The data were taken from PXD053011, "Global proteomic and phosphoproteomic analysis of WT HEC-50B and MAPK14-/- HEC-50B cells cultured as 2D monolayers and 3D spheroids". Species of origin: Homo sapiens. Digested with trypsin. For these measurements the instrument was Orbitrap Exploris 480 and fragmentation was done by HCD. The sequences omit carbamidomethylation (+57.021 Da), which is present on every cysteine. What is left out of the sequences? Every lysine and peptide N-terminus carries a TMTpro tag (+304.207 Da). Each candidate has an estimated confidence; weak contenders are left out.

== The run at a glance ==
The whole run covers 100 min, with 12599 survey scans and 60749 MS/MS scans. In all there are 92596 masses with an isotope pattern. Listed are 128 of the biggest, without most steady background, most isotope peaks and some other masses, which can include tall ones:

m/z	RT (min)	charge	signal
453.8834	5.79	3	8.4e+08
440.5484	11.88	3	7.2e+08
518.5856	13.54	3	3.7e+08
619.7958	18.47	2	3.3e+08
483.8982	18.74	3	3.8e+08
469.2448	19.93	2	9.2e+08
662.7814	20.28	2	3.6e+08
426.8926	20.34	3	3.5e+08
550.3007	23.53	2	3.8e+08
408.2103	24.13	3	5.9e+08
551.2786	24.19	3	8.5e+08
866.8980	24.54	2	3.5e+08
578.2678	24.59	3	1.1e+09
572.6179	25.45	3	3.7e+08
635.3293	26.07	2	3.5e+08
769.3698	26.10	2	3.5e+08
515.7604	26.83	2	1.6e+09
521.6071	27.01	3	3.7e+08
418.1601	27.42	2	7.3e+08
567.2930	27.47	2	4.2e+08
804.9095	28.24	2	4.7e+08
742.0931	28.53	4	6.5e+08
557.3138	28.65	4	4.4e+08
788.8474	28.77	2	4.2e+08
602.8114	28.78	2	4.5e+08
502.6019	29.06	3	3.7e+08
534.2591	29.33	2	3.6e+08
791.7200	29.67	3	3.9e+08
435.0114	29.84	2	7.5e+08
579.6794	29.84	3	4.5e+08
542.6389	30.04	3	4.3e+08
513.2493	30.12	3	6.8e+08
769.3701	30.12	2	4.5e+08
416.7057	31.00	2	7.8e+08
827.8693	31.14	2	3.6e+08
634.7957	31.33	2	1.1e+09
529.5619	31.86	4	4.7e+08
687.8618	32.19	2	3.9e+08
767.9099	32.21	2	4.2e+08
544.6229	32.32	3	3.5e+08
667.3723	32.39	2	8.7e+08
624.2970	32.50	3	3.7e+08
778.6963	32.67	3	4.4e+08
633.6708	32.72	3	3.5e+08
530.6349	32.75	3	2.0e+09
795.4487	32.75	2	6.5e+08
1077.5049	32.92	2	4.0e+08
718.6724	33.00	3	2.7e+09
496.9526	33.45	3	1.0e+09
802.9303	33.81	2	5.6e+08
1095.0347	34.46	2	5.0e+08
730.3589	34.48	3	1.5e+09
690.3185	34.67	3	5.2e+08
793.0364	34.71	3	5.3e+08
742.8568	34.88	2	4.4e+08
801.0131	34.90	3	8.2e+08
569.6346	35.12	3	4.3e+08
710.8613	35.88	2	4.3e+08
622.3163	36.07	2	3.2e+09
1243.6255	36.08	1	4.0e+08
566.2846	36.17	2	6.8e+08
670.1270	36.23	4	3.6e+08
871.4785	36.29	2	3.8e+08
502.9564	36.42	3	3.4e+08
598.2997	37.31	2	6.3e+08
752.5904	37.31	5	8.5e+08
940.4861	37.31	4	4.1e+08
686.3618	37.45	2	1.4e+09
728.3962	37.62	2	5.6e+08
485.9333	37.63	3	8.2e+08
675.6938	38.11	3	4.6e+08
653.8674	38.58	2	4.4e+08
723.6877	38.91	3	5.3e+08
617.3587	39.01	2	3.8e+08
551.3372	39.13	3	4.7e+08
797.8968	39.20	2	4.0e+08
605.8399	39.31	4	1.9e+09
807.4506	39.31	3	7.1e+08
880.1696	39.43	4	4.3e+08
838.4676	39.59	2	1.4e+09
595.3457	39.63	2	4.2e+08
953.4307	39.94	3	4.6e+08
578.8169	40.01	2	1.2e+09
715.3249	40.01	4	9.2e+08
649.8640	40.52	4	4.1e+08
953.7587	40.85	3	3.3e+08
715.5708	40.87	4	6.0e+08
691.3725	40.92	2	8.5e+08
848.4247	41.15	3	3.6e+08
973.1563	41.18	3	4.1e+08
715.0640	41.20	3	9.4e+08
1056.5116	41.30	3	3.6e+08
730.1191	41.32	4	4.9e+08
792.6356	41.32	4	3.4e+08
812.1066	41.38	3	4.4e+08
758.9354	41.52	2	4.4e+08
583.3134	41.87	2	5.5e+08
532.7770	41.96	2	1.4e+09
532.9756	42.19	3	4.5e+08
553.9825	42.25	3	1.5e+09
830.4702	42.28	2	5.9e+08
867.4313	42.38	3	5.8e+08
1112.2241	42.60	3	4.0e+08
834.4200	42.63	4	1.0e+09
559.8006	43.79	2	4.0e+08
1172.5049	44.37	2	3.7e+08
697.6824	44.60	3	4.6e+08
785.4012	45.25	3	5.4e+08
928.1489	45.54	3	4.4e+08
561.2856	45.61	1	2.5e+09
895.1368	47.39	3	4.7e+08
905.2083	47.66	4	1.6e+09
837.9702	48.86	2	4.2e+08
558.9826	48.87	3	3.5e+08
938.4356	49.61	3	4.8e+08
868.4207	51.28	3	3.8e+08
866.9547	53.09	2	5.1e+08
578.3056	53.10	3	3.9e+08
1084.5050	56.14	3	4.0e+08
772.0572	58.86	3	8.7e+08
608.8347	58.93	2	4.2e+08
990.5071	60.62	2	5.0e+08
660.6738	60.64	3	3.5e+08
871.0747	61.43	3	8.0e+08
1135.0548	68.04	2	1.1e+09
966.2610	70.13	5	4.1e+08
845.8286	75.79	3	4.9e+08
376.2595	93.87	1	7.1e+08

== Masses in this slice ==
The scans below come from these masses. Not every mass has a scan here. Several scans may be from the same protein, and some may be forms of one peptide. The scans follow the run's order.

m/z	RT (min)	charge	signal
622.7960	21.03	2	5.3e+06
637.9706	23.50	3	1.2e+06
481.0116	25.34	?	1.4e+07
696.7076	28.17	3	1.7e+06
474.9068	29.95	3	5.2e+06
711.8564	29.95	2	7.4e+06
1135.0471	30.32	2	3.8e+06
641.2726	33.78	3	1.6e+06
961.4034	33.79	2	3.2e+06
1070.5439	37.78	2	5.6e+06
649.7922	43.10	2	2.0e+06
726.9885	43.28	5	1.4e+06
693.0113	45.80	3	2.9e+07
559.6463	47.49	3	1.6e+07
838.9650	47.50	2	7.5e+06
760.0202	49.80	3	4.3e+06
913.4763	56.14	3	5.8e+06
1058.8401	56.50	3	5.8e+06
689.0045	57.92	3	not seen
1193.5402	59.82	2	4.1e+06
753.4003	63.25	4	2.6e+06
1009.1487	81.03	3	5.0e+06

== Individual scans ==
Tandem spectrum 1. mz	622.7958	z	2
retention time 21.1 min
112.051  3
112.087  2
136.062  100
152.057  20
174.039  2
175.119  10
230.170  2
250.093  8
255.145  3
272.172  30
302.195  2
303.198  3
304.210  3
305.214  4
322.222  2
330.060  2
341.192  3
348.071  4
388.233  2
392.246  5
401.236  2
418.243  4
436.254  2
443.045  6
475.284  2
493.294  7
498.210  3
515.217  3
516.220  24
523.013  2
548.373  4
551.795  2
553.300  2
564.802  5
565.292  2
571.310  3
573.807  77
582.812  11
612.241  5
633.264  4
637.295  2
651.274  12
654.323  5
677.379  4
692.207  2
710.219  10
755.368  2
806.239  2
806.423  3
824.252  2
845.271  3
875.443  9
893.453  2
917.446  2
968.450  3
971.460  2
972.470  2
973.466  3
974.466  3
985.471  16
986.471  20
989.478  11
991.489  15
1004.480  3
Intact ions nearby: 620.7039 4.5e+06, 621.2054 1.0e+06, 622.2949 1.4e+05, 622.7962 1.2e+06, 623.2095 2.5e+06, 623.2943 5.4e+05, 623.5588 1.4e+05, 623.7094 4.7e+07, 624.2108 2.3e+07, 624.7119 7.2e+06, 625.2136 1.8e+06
Proposed peptide: STPSES[+79.9663]PR 0.99
Annotated peaks: 175.119 (y1); 272.172 (y2); 392.246 (b1); 493.294 (b2); 677.379 (b4); 806.423 (b5); 255.145 (y2-NH3); 341.192 (y3-H3PO4); 654.323 (y6-H3PO4); 755.368 (y7-H3PO4); 475.284 (b2-H2O); 875.443 (b6-H3PO4); 573.807 (parent-H3PO4++); 112.087 (imm R-NH3); 305.214 (whole tag)

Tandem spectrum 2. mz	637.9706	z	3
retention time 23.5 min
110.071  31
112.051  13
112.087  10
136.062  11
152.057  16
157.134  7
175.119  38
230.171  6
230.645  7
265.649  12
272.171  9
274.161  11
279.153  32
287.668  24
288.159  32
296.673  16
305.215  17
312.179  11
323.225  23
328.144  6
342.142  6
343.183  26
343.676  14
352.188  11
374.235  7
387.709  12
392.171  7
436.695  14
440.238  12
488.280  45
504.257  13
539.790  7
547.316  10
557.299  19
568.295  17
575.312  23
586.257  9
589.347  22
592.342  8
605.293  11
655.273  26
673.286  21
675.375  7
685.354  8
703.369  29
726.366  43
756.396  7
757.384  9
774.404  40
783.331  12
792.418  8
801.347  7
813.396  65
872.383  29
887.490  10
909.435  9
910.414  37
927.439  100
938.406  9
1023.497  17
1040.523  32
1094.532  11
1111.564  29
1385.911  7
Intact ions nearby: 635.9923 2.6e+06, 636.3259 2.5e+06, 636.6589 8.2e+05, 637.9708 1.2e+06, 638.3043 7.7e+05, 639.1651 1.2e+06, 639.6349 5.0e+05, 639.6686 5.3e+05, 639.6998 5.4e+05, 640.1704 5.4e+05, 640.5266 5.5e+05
Proposed peptide: S[+79.9663]NSQALNSSAQQHR 0.99
Annotated peaks: 175.119 (y1); 312.179 (y2); 440.238 (y3); 568.295 (y4); 726.366 (y6); 813.396 (y7); 927.439 (y8); 1040.523 (y9); 1111.564 (y10); 586.257 (b2); 673.286 (b3); 801.347 (b4); 872.383 (b5); 909.435 (y8-H2O); 910.414 (y8-NH3); 1023.497 (y9-NH3); 1094.532 (y10-NH3); 488.280 (b2-H3PO4); 575.312 (b3-H3PO4); 655.273 (b3-H2O); 703.369 (b4-H3PO4); 783.331 (b4-H2O); 774.404 (b5-H3PO4); 887.490 (b6-H3PO4); 110.071 (imm H); 112.087 (imm R-NH3); 305.215 (whole tag)

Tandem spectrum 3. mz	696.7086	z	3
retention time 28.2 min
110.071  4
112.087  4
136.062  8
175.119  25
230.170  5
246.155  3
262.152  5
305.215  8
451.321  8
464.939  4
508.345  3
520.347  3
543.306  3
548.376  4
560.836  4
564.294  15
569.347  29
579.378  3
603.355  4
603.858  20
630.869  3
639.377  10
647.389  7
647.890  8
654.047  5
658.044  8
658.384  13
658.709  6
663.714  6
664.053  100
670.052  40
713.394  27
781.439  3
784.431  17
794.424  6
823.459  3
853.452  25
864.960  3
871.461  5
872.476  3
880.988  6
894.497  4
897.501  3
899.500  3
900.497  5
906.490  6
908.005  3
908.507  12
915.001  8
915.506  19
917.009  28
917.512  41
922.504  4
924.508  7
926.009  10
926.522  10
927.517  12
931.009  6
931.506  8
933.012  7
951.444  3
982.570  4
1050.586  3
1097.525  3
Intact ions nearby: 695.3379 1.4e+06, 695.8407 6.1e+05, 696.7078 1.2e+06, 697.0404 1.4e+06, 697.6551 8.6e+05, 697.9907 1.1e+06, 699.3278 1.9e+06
Proposed peptide: KREDS[+79.9663]APPSSVAR 0.99
Annotated peaks: 175.119 (y1); 246.155 (y2); 713.394 (y7); 784.431 (y8); 569.347 (b4++); 853.452 (y9-H3PO4); 1097.525 (y11-H3PO4); 560.836 (b4-NH3++); 603.858 (b5-H3PO4++); 639.377 (b6-H3PO4++); 823.459 (b10-H3PO4++); 908.507 (b12-H3PO4++); 664.053 (parent-H3PO4+++); 112.087 (imm R-NH3); 305.215 (whole tag)

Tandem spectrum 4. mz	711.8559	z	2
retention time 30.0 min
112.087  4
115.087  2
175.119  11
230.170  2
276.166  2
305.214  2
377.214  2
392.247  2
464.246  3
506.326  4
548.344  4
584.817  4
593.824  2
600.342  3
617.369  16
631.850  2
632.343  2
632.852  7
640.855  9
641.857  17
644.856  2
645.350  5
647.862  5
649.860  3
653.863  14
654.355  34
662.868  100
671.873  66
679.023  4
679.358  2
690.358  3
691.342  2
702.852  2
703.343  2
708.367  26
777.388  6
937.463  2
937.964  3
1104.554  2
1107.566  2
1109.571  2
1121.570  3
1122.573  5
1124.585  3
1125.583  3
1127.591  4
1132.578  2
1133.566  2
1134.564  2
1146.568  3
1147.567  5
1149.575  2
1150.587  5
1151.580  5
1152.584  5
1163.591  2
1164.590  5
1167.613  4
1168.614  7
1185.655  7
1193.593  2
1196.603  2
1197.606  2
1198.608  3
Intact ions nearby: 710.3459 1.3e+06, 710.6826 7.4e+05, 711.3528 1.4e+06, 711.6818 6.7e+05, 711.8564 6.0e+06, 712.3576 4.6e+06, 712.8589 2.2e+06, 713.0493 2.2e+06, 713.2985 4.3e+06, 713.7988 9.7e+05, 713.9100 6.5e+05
Proposed peptide: SRS[+79.9663]PFSTTR 0.99
Annotated peaks: 175.119 (y1); 276.166 (y2); 377.214 (y3); 464.246 (y4); 708.367 (y6); 392.247 (b1); 548.344 (b2); 690.358 (y6-H2O); 691.342 (y6-NH3); 777.388 (y7-H3PO4); 617.369 (b3-H3PO4); 662.868 (parent-H3PO4++); 702.852 (parent-H2O++); 703.343 (parent-NH3++); 112.087 (imm R-NH3); 305.214 (whole tag)

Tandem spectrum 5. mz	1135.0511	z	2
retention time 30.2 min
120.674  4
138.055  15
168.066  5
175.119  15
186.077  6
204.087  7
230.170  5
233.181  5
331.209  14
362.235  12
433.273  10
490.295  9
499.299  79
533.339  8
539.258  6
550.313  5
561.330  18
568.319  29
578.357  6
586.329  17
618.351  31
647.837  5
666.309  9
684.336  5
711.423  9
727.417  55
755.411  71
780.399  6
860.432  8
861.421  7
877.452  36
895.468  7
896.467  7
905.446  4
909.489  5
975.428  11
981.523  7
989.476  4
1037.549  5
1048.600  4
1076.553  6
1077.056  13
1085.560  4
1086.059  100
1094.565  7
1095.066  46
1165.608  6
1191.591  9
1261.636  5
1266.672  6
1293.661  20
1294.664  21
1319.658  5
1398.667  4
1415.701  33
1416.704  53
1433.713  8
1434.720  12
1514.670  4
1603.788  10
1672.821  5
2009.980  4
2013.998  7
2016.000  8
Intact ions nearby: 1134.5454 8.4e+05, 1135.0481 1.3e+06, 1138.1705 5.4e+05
Proposed peptide: GAGAGHPGAGGAQPPDS[+79.9663]PAGVR picked at isotope +1 0.99
Annotated peaks: 175.119 (y1); 331.209 (y3); 499.299 (y5); 975.428 (y9); 362.235 (b1); 433.273 (b2); 490.295 (b3); 561.330 (b4); 618.351 (b5); 755.411 (b6); 909.489 (b8); 1037.549 (b10); 1094.565 (b11); 1165.608 (b12); 1293.661 (b13); 568.319 (y6-H3PO4); 780.399 (y8-H3PO4); 877.452 (y9-H3PO4); 1261.636 (y14-H3PO4); 1415.701 (y16-H3PO4); 1076.553 (b11-H2O); 533.339 (a4); 727.417 (a6); 1085.560 (parent-H3PO4++); 1086.059 (parent-H3PO4++ iso1); 1294.664 (b13 iso1); 1416.704 (y16-H3PO4 iso1)

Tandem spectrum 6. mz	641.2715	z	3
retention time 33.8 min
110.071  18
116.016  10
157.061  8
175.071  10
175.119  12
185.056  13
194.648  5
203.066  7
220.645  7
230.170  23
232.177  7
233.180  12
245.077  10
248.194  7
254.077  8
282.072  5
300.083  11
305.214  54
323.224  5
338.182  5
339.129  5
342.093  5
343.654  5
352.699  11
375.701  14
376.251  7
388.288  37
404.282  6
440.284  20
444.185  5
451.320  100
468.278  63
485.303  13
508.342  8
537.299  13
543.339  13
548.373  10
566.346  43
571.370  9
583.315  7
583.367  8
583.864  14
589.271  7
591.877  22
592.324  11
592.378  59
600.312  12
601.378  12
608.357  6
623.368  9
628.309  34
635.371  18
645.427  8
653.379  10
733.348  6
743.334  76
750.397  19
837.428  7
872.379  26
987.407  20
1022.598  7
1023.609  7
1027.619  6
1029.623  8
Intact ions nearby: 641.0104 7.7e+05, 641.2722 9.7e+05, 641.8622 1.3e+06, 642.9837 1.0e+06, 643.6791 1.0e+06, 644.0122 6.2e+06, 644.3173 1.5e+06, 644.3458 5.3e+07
Proposed peptide: YCDEDSDS[+79.9663]DK 0.95
Annotated peaks: 451.320 (y1); 566.346 (y2); 733.348 (y3); 468.278 (b1); 628.309 (b2); 743.334 (b3); 872.379 (b4); 987.407 (b5); 635.371 (y3-H3PO4); 750.397 (y4-H3PO4); 375.701 (y4-H3PO4++); 837.428 (y5-H3PO4); 440.284 (a1); 600.312 (a2); 175.071 (int DS-CO); 185.056 (int DS-H2O); 203.066 (int DS); 245.077 (int DE); 305.214 (whole tag)

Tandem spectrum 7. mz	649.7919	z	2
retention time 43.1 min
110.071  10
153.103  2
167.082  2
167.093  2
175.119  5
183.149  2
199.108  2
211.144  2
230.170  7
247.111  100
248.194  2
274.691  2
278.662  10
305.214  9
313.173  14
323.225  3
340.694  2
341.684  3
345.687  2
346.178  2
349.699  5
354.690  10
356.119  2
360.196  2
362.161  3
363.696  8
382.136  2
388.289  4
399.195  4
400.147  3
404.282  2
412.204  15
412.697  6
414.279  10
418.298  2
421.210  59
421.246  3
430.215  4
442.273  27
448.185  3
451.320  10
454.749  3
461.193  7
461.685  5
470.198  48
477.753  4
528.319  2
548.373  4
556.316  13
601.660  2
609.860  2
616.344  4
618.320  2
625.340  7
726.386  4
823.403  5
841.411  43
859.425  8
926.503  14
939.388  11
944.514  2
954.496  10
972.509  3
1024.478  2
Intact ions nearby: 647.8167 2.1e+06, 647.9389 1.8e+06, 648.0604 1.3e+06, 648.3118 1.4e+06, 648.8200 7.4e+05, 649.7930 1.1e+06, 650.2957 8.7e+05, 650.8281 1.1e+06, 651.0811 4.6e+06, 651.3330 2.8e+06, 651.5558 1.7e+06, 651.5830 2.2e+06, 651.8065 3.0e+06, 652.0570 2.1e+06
Proposed peptide: HNS[+79.9663]TDLPM 0.98
Annotated peaks: 247.111 (y2); 360.196 (y3); 442.273 (b1); 556.316 (b2); 939.388 (b5); 470.198 (b5++); 625.340 (b3-H3PO4); 726.386 (b4-H3PO4); 363.696 (b4-H3PO4++); 841.411 (b5-H3PO4); 421.210 (b5-H3PO4++); 461.193 (b5-H2O++); 461.685 (b5-NH3++); 954.496 (b6-H3PO4); 477.753 (b6-H3PO4++); 414.279 (a1); 528.319 (a2); 183.149 (int LP-CO); 211.144 (int LP); 110.071 (imm H); 305.214 (whole tag)

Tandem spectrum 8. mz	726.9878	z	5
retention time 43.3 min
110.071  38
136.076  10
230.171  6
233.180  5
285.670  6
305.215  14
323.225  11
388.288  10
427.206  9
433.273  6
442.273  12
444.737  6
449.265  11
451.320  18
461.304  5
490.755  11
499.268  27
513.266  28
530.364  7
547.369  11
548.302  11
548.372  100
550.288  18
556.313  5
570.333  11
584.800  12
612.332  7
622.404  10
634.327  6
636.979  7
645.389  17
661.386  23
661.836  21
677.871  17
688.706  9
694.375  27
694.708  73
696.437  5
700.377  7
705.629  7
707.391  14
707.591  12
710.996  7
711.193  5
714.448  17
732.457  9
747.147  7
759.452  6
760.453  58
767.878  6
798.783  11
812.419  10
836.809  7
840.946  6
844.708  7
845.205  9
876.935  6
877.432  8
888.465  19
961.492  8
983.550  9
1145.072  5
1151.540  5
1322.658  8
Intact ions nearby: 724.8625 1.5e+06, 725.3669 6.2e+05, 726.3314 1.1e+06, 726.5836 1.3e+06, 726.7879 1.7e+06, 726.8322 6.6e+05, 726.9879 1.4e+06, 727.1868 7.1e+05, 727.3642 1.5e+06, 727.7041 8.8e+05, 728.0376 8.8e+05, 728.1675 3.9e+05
Proposed peptide: HQFGNHIEGSPERDPSPVPKPS[+79.9663]PK picked at isotope +1 0.90
Annotated peaks: 451.320 (y1); 548.372 (y2); 812.419 (y4); 442.273 (b1); 570.333 (b2); 285.670 (b2++); 888.465 (b5); 444.737 (b5++); 513.266 (b6++); 634.327 (b8++); 636.979 (b14+++); 1145.072 (b18++); 530.364 (y2-H2O); 714.448 (y4-H3PO4); 622.404 (y6-H3PO4++); 760.453 (y8-H2O++); 700.377 (b3-NH3); 110.071 (imm H); 305.215 (whole tag)

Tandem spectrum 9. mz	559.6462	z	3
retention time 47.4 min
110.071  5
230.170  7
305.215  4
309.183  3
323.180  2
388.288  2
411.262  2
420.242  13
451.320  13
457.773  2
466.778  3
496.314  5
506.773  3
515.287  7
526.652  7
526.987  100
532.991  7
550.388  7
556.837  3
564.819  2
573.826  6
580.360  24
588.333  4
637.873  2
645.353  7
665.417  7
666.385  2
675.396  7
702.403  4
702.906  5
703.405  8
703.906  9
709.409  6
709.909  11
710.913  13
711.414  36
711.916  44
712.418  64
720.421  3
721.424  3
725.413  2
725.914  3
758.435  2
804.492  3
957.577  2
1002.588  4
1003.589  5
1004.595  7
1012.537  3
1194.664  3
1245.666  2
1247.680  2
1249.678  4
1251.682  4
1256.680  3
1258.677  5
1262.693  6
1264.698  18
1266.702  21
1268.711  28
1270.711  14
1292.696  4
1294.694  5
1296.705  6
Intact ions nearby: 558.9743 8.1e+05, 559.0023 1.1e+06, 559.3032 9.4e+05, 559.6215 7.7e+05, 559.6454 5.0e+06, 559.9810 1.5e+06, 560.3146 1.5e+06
Proposed peptide: DVS[+79.9663]GLRDVK 0.99
Annotated peaks: 451.320 (y1); 550.388 (y2); 665.417 (y3); 411.262 (y4++); 496.314 (y6++); 420.242 (b1); 804.492 (y4-NH3); 580.360 (y8-H3PO4++); 588.333 (b3-H3PO4); 645.353 (b4-H3PO4); 758.435 (b5-H3PO4); 457.773 (b6-H3PO4++); 515.287 (b7-H3PO4++); 564.819 (b8-H3PO4++); 526.987 (parent-H3PO4+++); 305.215 (whole tag)

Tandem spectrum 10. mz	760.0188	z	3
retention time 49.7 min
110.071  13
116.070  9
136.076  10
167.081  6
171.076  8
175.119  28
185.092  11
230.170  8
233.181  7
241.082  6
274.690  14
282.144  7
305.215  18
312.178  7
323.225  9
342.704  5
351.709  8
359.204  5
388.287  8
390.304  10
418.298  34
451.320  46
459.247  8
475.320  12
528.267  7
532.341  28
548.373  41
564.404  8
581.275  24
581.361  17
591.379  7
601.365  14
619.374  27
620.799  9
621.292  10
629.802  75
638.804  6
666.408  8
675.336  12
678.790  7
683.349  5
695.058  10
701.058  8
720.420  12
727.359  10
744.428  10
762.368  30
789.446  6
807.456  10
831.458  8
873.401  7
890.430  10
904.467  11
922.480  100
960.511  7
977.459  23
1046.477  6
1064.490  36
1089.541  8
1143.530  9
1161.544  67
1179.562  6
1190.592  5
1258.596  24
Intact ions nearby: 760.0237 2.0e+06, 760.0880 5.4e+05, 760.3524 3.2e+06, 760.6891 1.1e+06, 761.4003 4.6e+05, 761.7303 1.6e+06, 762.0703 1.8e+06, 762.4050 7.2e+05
Proposed peptide: LGGSTSDPPSSQSFS[+79.9663]FHR 0.99
Annotated peaks: 175.119 (y1); 312.178 (y2); 459.247 (y3); 678.790 (y11++); 418.298 (b1); 475.320 (b2); 532.341 (b3); 619.374 (b4); 720.420 (b5); 807.456 (b6); 922.480 (b7); 528.267 (y4-H3PO4); 675.336 (y5-H3PO4); 762.368 (y6-H3PO4); 890.430 (y7-H3PO4); 977.459 (y8-H3PO4); 1064.490 (y9-H3PO4); 1161.544 (y10-H3PO4); 581.275 (y10-H3PO4++); 1258.596 (y11-H3PO4); 629.802 (y11-H3PO4++); 601.365 (b4-H2O); 789.446 (b6-H2O); 904.467 (b7-H2O); 390.304 (a1); 591.379 (a4); 727.359 (parent-H3PO4+++); 167.081 (int PS-H2O); 185.092 (int PS); 282.144 (int PPS); 110.071 (imm H); 305.215 (whole tag)

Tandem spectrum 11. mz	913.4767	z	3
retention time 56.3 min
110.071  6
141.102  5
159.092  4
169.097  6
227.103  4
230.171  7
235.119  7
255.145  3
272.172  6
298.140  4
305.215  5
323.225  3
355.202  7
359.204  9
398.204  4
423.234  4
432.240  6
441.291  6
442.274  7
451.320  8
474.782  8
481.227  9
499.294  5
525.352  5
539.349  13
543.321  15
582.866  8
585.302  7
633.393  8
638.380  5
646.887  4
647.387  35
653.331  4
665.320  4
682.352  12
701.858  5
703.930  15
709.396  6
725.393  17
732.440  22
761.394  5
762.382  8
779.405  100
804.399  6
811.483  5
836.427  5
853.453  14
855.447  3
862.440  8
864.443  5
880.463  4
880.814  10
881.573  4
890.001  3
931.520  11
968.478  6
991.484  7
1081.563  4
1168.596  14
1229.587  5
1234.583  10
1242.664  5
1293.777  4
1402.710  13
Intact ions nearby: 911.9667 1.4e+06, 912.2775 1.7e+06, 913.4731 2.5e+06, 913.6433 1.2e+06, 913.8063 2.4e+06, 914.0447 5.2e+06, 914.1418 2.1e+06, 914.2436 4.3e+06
Proposed peptide: KGSPVSEIGWET[+79.9663]PPPESPR 0.99
Annotated peaks: 272.172 (y2); 359.204 (y3); 585.302 (y5); 682.352 (y6); 779.405 (y7); 881.573 (b3); 441.291 (b3++); 539.349 (b5++); 582.866 (b6++); 1293.777 (b7); 647.387 (b7++); 703.930 (b8++); 732.440 (b9++); 890.001 (b11++); 255.145 (y2-NH3); 665.320 (y6-NH3); 761.394 (y7-H2O); 762.382 (y7-NH3); 862.440 (y8-H3PO4); 991.484 (y9-H3PO4); 1234.583 (y11-H3PO4); 638.380 (b7-H2O++); 931.520 (b12-H3PO4++); 880.814 (parent-H3PO4+++); 227.103 (int PE); 159.092 (imm W); 305.215 (whole tag)

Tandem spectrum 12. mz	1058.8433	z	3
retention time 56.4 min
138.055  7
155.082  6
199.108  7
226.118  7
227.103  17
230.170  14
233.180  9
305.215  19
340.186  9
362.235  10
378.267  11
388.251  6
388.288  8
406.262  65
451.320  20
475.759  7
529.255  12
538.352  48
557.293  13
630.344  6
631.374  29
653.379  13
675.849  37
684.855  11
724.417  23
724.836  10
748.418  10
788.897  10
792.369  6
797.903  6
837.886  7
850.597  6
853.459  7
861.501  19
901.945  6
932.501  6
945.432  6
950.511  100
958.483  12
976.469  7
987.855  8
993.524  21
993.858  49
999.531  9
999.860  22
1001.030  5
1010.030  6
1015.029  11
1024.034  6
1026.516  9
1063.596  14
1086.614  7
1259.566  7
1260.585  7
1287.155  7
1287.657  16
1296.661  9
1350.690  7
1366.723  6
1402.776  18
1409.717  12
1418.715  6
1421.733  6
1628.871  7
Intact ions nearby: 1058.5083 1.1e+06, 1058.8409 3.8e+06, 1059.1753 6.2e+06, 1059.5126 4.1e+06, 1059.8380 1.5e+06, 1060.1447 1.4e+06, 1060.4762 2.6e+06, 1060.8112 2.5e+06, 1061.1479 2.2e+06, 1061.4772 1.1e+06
Proposed peptide: TPQPCS[+79.9663]RPAS[+79.9663]PEPELLPEADSK 0.99
Annotated peaks: 451.320 (y1); 538.352 (y2); 653.379 (y3); 724.417 (y4); 853.459 (y5); 950.511 (y6); 475.759 (y6++); 1063.596 (y7); 1402.776 (y10); 1628.871 (y12); 406.262 (b1); 631.374 (b3); 932.501 (y6-H2O); 557.293 (b7-H3PO4++); 724.836 (b10-H3PO4++); 837.886 (b12-H3PO4++); 378.267 (a1); 199.108 (int PE-CO); 226.118 (int PQ); 227.103 (int PE); 340.186 (int PEL); 305.215 (whole tag)

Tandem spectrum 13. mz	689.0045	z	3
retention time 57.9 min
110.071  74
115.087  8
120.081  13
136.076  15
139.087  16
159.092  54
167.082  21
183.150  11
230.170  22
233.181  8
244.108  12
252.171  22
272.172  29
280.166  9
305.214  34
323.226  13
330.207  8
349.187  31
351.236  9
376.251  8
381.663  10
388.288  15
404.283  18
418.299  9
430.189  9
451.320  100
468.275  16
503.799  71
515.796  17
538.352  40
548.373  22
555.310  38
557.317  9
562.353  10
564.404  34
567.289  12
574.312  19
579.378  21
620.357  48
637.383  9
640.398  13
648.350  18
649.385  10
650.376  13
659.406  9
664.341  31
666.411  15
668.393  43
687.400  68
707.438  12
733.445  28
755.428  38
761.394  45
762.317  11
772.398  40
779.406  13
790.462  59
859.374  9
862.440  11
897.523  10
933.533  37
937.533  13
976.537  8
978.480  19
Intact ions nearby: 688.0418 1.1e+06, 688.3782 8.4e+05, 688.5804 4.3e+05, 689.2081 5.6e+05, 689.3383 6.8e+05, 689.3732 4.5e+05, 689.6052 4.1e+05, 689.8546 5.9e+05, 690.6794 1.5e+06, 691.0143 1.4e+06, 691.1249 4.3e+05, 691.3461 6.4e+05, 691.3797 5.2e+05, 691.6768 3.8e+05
Proposed peptide: VSEIGWETPPPES[+79.9663]PR 0.99
Annotated peaks: 272.172 (y2); 762.317 (y6); 381.663 (y6++); 859.374 (y7); 430.189 (y7++); 404.283 (b1); 620.357 (b3); 733.445 (b4); 790.462 (b5); 976.537 (b6); 567.289 (y5-H3PO4); 664.341 (y6-H3PO4); 761.394 (y7-H3PO4); 862.440 (y8-H3PO4); 159.092 (imm W); 305.214 (whole tag)

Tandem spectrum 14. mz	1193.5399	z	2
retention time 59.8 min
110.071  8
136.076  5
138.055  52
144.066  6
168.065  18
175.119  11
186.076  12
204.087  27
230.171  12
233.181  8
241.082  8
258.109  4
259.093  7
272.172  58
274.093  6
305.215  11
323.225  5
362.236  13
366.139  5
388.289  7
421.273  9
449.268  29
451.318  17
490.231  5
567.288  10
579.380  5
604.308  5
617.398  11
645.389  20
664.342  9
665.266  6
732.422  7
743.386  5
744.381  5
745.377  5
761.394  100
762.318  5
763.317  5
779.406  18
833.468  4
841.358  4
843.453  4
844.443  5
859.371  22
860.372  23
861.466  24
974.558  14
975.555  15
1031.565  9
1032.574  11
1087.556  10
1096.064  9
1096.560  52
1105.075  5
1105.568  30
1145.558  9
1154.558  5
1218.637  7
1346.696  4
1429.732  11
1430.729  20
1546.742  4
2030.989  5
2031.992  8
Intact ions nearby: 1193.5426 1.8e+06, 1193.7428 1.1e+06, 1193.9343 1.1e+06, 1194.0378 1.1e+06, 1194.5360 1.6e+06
Compared with scan 13, the neutral mass is about 321.07 Da heavier. The peaks in common include that scan's y2, y6 and y7.
Proposed peptide: GSPVSEIGWET[+79.9663]PPPES[+79.9663]PR 0.99
Annotated peaks: 175.119 (y1); 272.172 (y2); 665.266 (y5); 762.318 (y6); 859.371 (y7); 763.317 (y12++); 362.236 (b1); 449.268 (b2); 645.389 (b4); 732.422 (b5); 861.466 (b6); 1031.565 (b8); 1346.696 (b10); 567.288 (y5-H3PO4); 664.342 (y6-H3PO4); 761.394 (y7-H3PO4); 841.358 (y7-H2O); 843.453 (b6-H2O); 1429.732 (b11-H3PO4); 421.273 (a2); 617.398 (a4); 833.468 (a6); 305.215 (whole tag); 860.372 (y7 iso1); 1032.574 (b8 iso1)

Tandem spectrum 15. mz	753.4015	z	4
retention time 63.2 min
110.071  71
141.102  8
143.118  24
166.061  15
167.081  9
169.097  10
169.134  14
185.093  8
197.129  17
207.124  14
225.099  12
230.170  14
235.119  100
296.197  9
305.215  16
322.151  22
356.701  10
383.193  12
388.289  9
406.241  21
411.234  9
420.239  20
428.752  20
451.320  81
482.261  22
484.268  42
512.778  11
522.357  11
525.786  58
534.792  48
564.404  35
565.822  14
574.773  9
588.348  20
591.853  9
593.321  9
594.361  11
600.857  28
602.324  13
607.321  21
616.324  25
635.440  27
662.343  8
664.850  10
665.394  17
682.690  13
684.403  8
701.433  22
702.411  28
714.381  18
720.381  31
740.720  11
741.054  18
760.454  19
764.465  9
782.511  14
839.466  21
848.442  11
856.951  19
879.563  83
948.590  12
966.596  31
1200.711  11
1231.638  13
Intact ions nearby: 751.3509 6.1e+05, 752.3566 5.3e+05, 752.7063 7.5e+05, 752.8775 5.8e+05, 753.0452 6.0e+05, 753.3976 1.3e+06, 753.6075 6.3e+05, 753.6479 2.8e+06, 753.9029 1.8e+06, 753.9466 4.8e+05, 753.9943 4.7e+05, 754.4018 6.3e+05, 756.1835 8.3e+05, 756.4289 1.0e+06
Proposed peptide: NLS[+79.9663]THQTYPVVADPHSPFAIK 0.70 or NLST[+79.9663]HQTYPVVADPHSPFAIK 0.30
The fragments leave the site open.
Annotated peaks (best match): 451.320 (y1); 564.404 (y2); 635.440 (y3); 782.511 (y4); 879.563 (y5); 966.596 (y6); 1200.711 (y8); 600.857 (y8++); 948.590 (y6-H2O); 591.853 (y8-H2O++); 702.411 (b4-H3PO4); 839.466 (b5-H3PO4); 420.239 (b5-H3PO4++); 484.268 (b6-H3PO4++); 534.792 (b7-H3PO4++); 574.773 (b7-H2O++); 1231.638 (b8-H3PO4); 616.324 (b8-H3PO4++); 664.850 (b9-H3PO4++); 714.381 (b10-H3PO4++); 856.951 (b13-H3PO4++); 167.081 (int SP-H2O); 169.134 (int PV-CO); 185.093 (int SP); 197.129 (int PV); 207.124 (int PH-CO); 225.099 (int HS); 235.119 (int PH); 296.197 (int PVV); 322.151 (int PHS); 383.193 (int VADP); 482.261 (int PVVAD); 110.071 (imm H); 305.215 (whole tag)

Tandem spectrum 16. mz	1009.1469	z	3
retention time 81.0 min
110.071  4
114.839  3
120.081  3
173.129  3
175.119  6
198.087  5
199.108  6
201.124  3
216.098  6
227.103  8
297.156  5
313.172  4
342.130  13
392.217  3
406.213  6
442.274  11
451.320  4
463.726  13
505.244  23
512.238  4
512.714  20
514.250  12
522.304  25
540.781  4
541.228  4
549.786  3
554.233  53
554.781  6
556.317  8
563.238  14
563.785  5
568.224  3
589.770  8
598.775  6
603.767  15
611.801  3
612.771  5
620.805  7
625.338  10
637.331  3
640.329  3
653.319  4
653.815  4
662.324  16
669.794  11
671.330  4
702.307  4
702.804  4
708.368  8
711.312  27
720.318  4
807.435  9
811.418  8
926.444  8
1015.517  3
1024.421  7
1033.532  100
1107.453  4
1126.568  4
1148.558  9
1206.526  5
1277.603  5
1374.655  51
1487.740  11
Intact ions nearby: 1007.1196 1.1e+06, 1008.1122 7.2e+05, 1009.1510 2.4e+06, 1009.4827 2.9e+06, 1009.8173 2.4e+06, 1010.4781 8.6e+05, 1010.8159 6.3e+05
Proposed peptide: HNS[+79.9663]WDTVNTVLPEDPEVADLFSR 0.99
Annotated peaks: 175.119 (y1); 522.304 (y4); 637.331 (y5); 708.368 (y6); 807.435 (y7); 1033.532 (y9); 1148.558 (y10); 1277.603 (y11); 1374.655 (y12); 1487.740 (y13); 442.274 (b1); 556.317 (b2); 1024.421 (b5); 512.714 (b5++); 563.238 (b6++); 612.771 (b7++); 669.794 (b8++); 720.318 (b9++); 1015.517 (y9-H2O); 625.338 (b3-H3PO4); 313.172 (b3-H3PO4++); 811.418 (b4-H3PO4); 406.213 (b4-H3PO4++); 926.444 (b5-H3PO4); 463.726 (b5-H3PO4++); 1107.453 (b6-H2O); 514.250 (b6-H3PO4++); 554.233 (b6-H2O++); 1126.568 (b7-H3PO4); 1206.526 (b7-H2O); 563.785 (b7-H3PO4++); 603.767 (b7-H2O++); 620.805 (b8-H3PO4++); 671.330 (b9-H3PO4++); 711.312 (b9-H2O++); 173.129 (int TV-CO); 198.087 (int NT-H2O); 199.108 (int PE-CO); 201.124 (int TV); 216.098 (int NT); 227.103 (int PE); 342.130 (int PED); 512.238 (int PEVAD); 568.224 (int PEDPE); 110.071 (imm H); 120.081 (imm F)

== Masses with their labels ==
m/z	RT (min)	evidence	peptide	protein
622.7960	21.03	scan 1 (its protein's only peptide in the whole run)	STPSES[+79.9663]PR	EFCAB7 (rests on one peptide)
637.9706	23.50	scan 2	S[+79.9663]NSQALNSSAQQHR	ABTB2
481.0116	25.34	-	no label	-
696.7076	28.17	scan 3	KREDS[+79.9663]APPSSVAR	GTPBP4
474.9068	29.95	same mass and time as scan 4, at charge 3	SRS[+79.9663]PFSTTR	PJA1
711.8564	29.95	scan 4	SRS[+79.9663]PFSTTR	PJA1
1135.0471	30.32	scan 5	GAGAGHPGAGGAQPPDS[+79.9663]PAGVR picked at isotope +1	SNTB1
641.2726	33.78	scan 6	YCDEDSDS[+79.9663]DK	PJA1
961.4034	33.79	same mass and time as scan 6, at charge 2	YCDEDSDS[+79.9663]DK	PJA1
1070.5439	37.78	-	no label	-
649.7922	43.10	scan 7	HNS[+79.9663]TDLPM	FRS2
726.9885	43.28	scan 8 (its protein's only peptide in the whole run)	HQFGNHIEGSPERDPSPVPKPS[+79.9663]PK picked at isotope +1	EFCAB7 (rests on one peptide)
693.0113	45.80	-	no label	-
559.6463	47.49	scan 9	DVS[+79.9663]GLRDVK	GTPBP4
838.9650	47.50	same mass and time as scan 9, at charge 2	DVS[+79.9663]GLRDVK	GTPBP4
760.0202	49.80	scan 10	LGGSTSDPPSSQSFS[+79.9663]FHR	SNTB1
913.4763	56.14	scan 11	KGSPVSEIGWET[+79.9663]PPPESPR	SNTB1
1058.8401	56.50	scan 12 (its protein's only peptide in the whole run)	TPQPCS[+79.9663]RPAS[+79.9663]PEPELLPEADSK	KIF1A (rests on one peptide)
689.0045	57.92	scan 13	VSEIGWETPPPES[+79.9663]PR	SNTB1
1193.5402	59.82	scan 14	GSPVSEIGWET[+79.9663]PPPES[+79.9663]PR	SNTB1
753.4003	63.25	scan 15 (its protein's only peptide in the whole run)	NLS[+79.9663]THQTYPVVADPHSPFAIK (site uncertain)	PAX8 (rests on one peptide)
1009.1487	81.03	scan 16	HNS[+79.9663]WDTVNTVLPEDPEVADLFSR	ABTB2

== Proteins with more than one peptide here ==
- Scans 1 and 8: 2 peptides of EF-hand calcium-binding domain-containing protein 7 (EFCAB7, A8K855). These scans cover residues 16-23 and 191-214 of its 629 residues.
- Scans 2 and 16: 2 peptides of Ankyrin repeat and BTB/POZ domain-containing protein 2 (ABTB2, Q8N961). These scans cover residues 37-50 and 65-87 of its 1025 residues.
- Scans 3 and 9: 2 peptides of GTP-binding protein 4 (GTPBP4, Q9BZE4). These scans cover residues 554-566 and 576-584 of its 634 residues.
- Scans 4 and 6: 2 peptides of E3 ubiquitin-protein ligase Praja-1 (PJA1, Q8NG27). These scans cover residues 68-76 and 360-369 of its 643 residues.
- Scans 5, 10, 11, 13 and 14: 5 peptides of Beta-1-syntrophin (SNTB1, Q13884). These scans cover residues 71-92 and 203-239 of its 538 residues.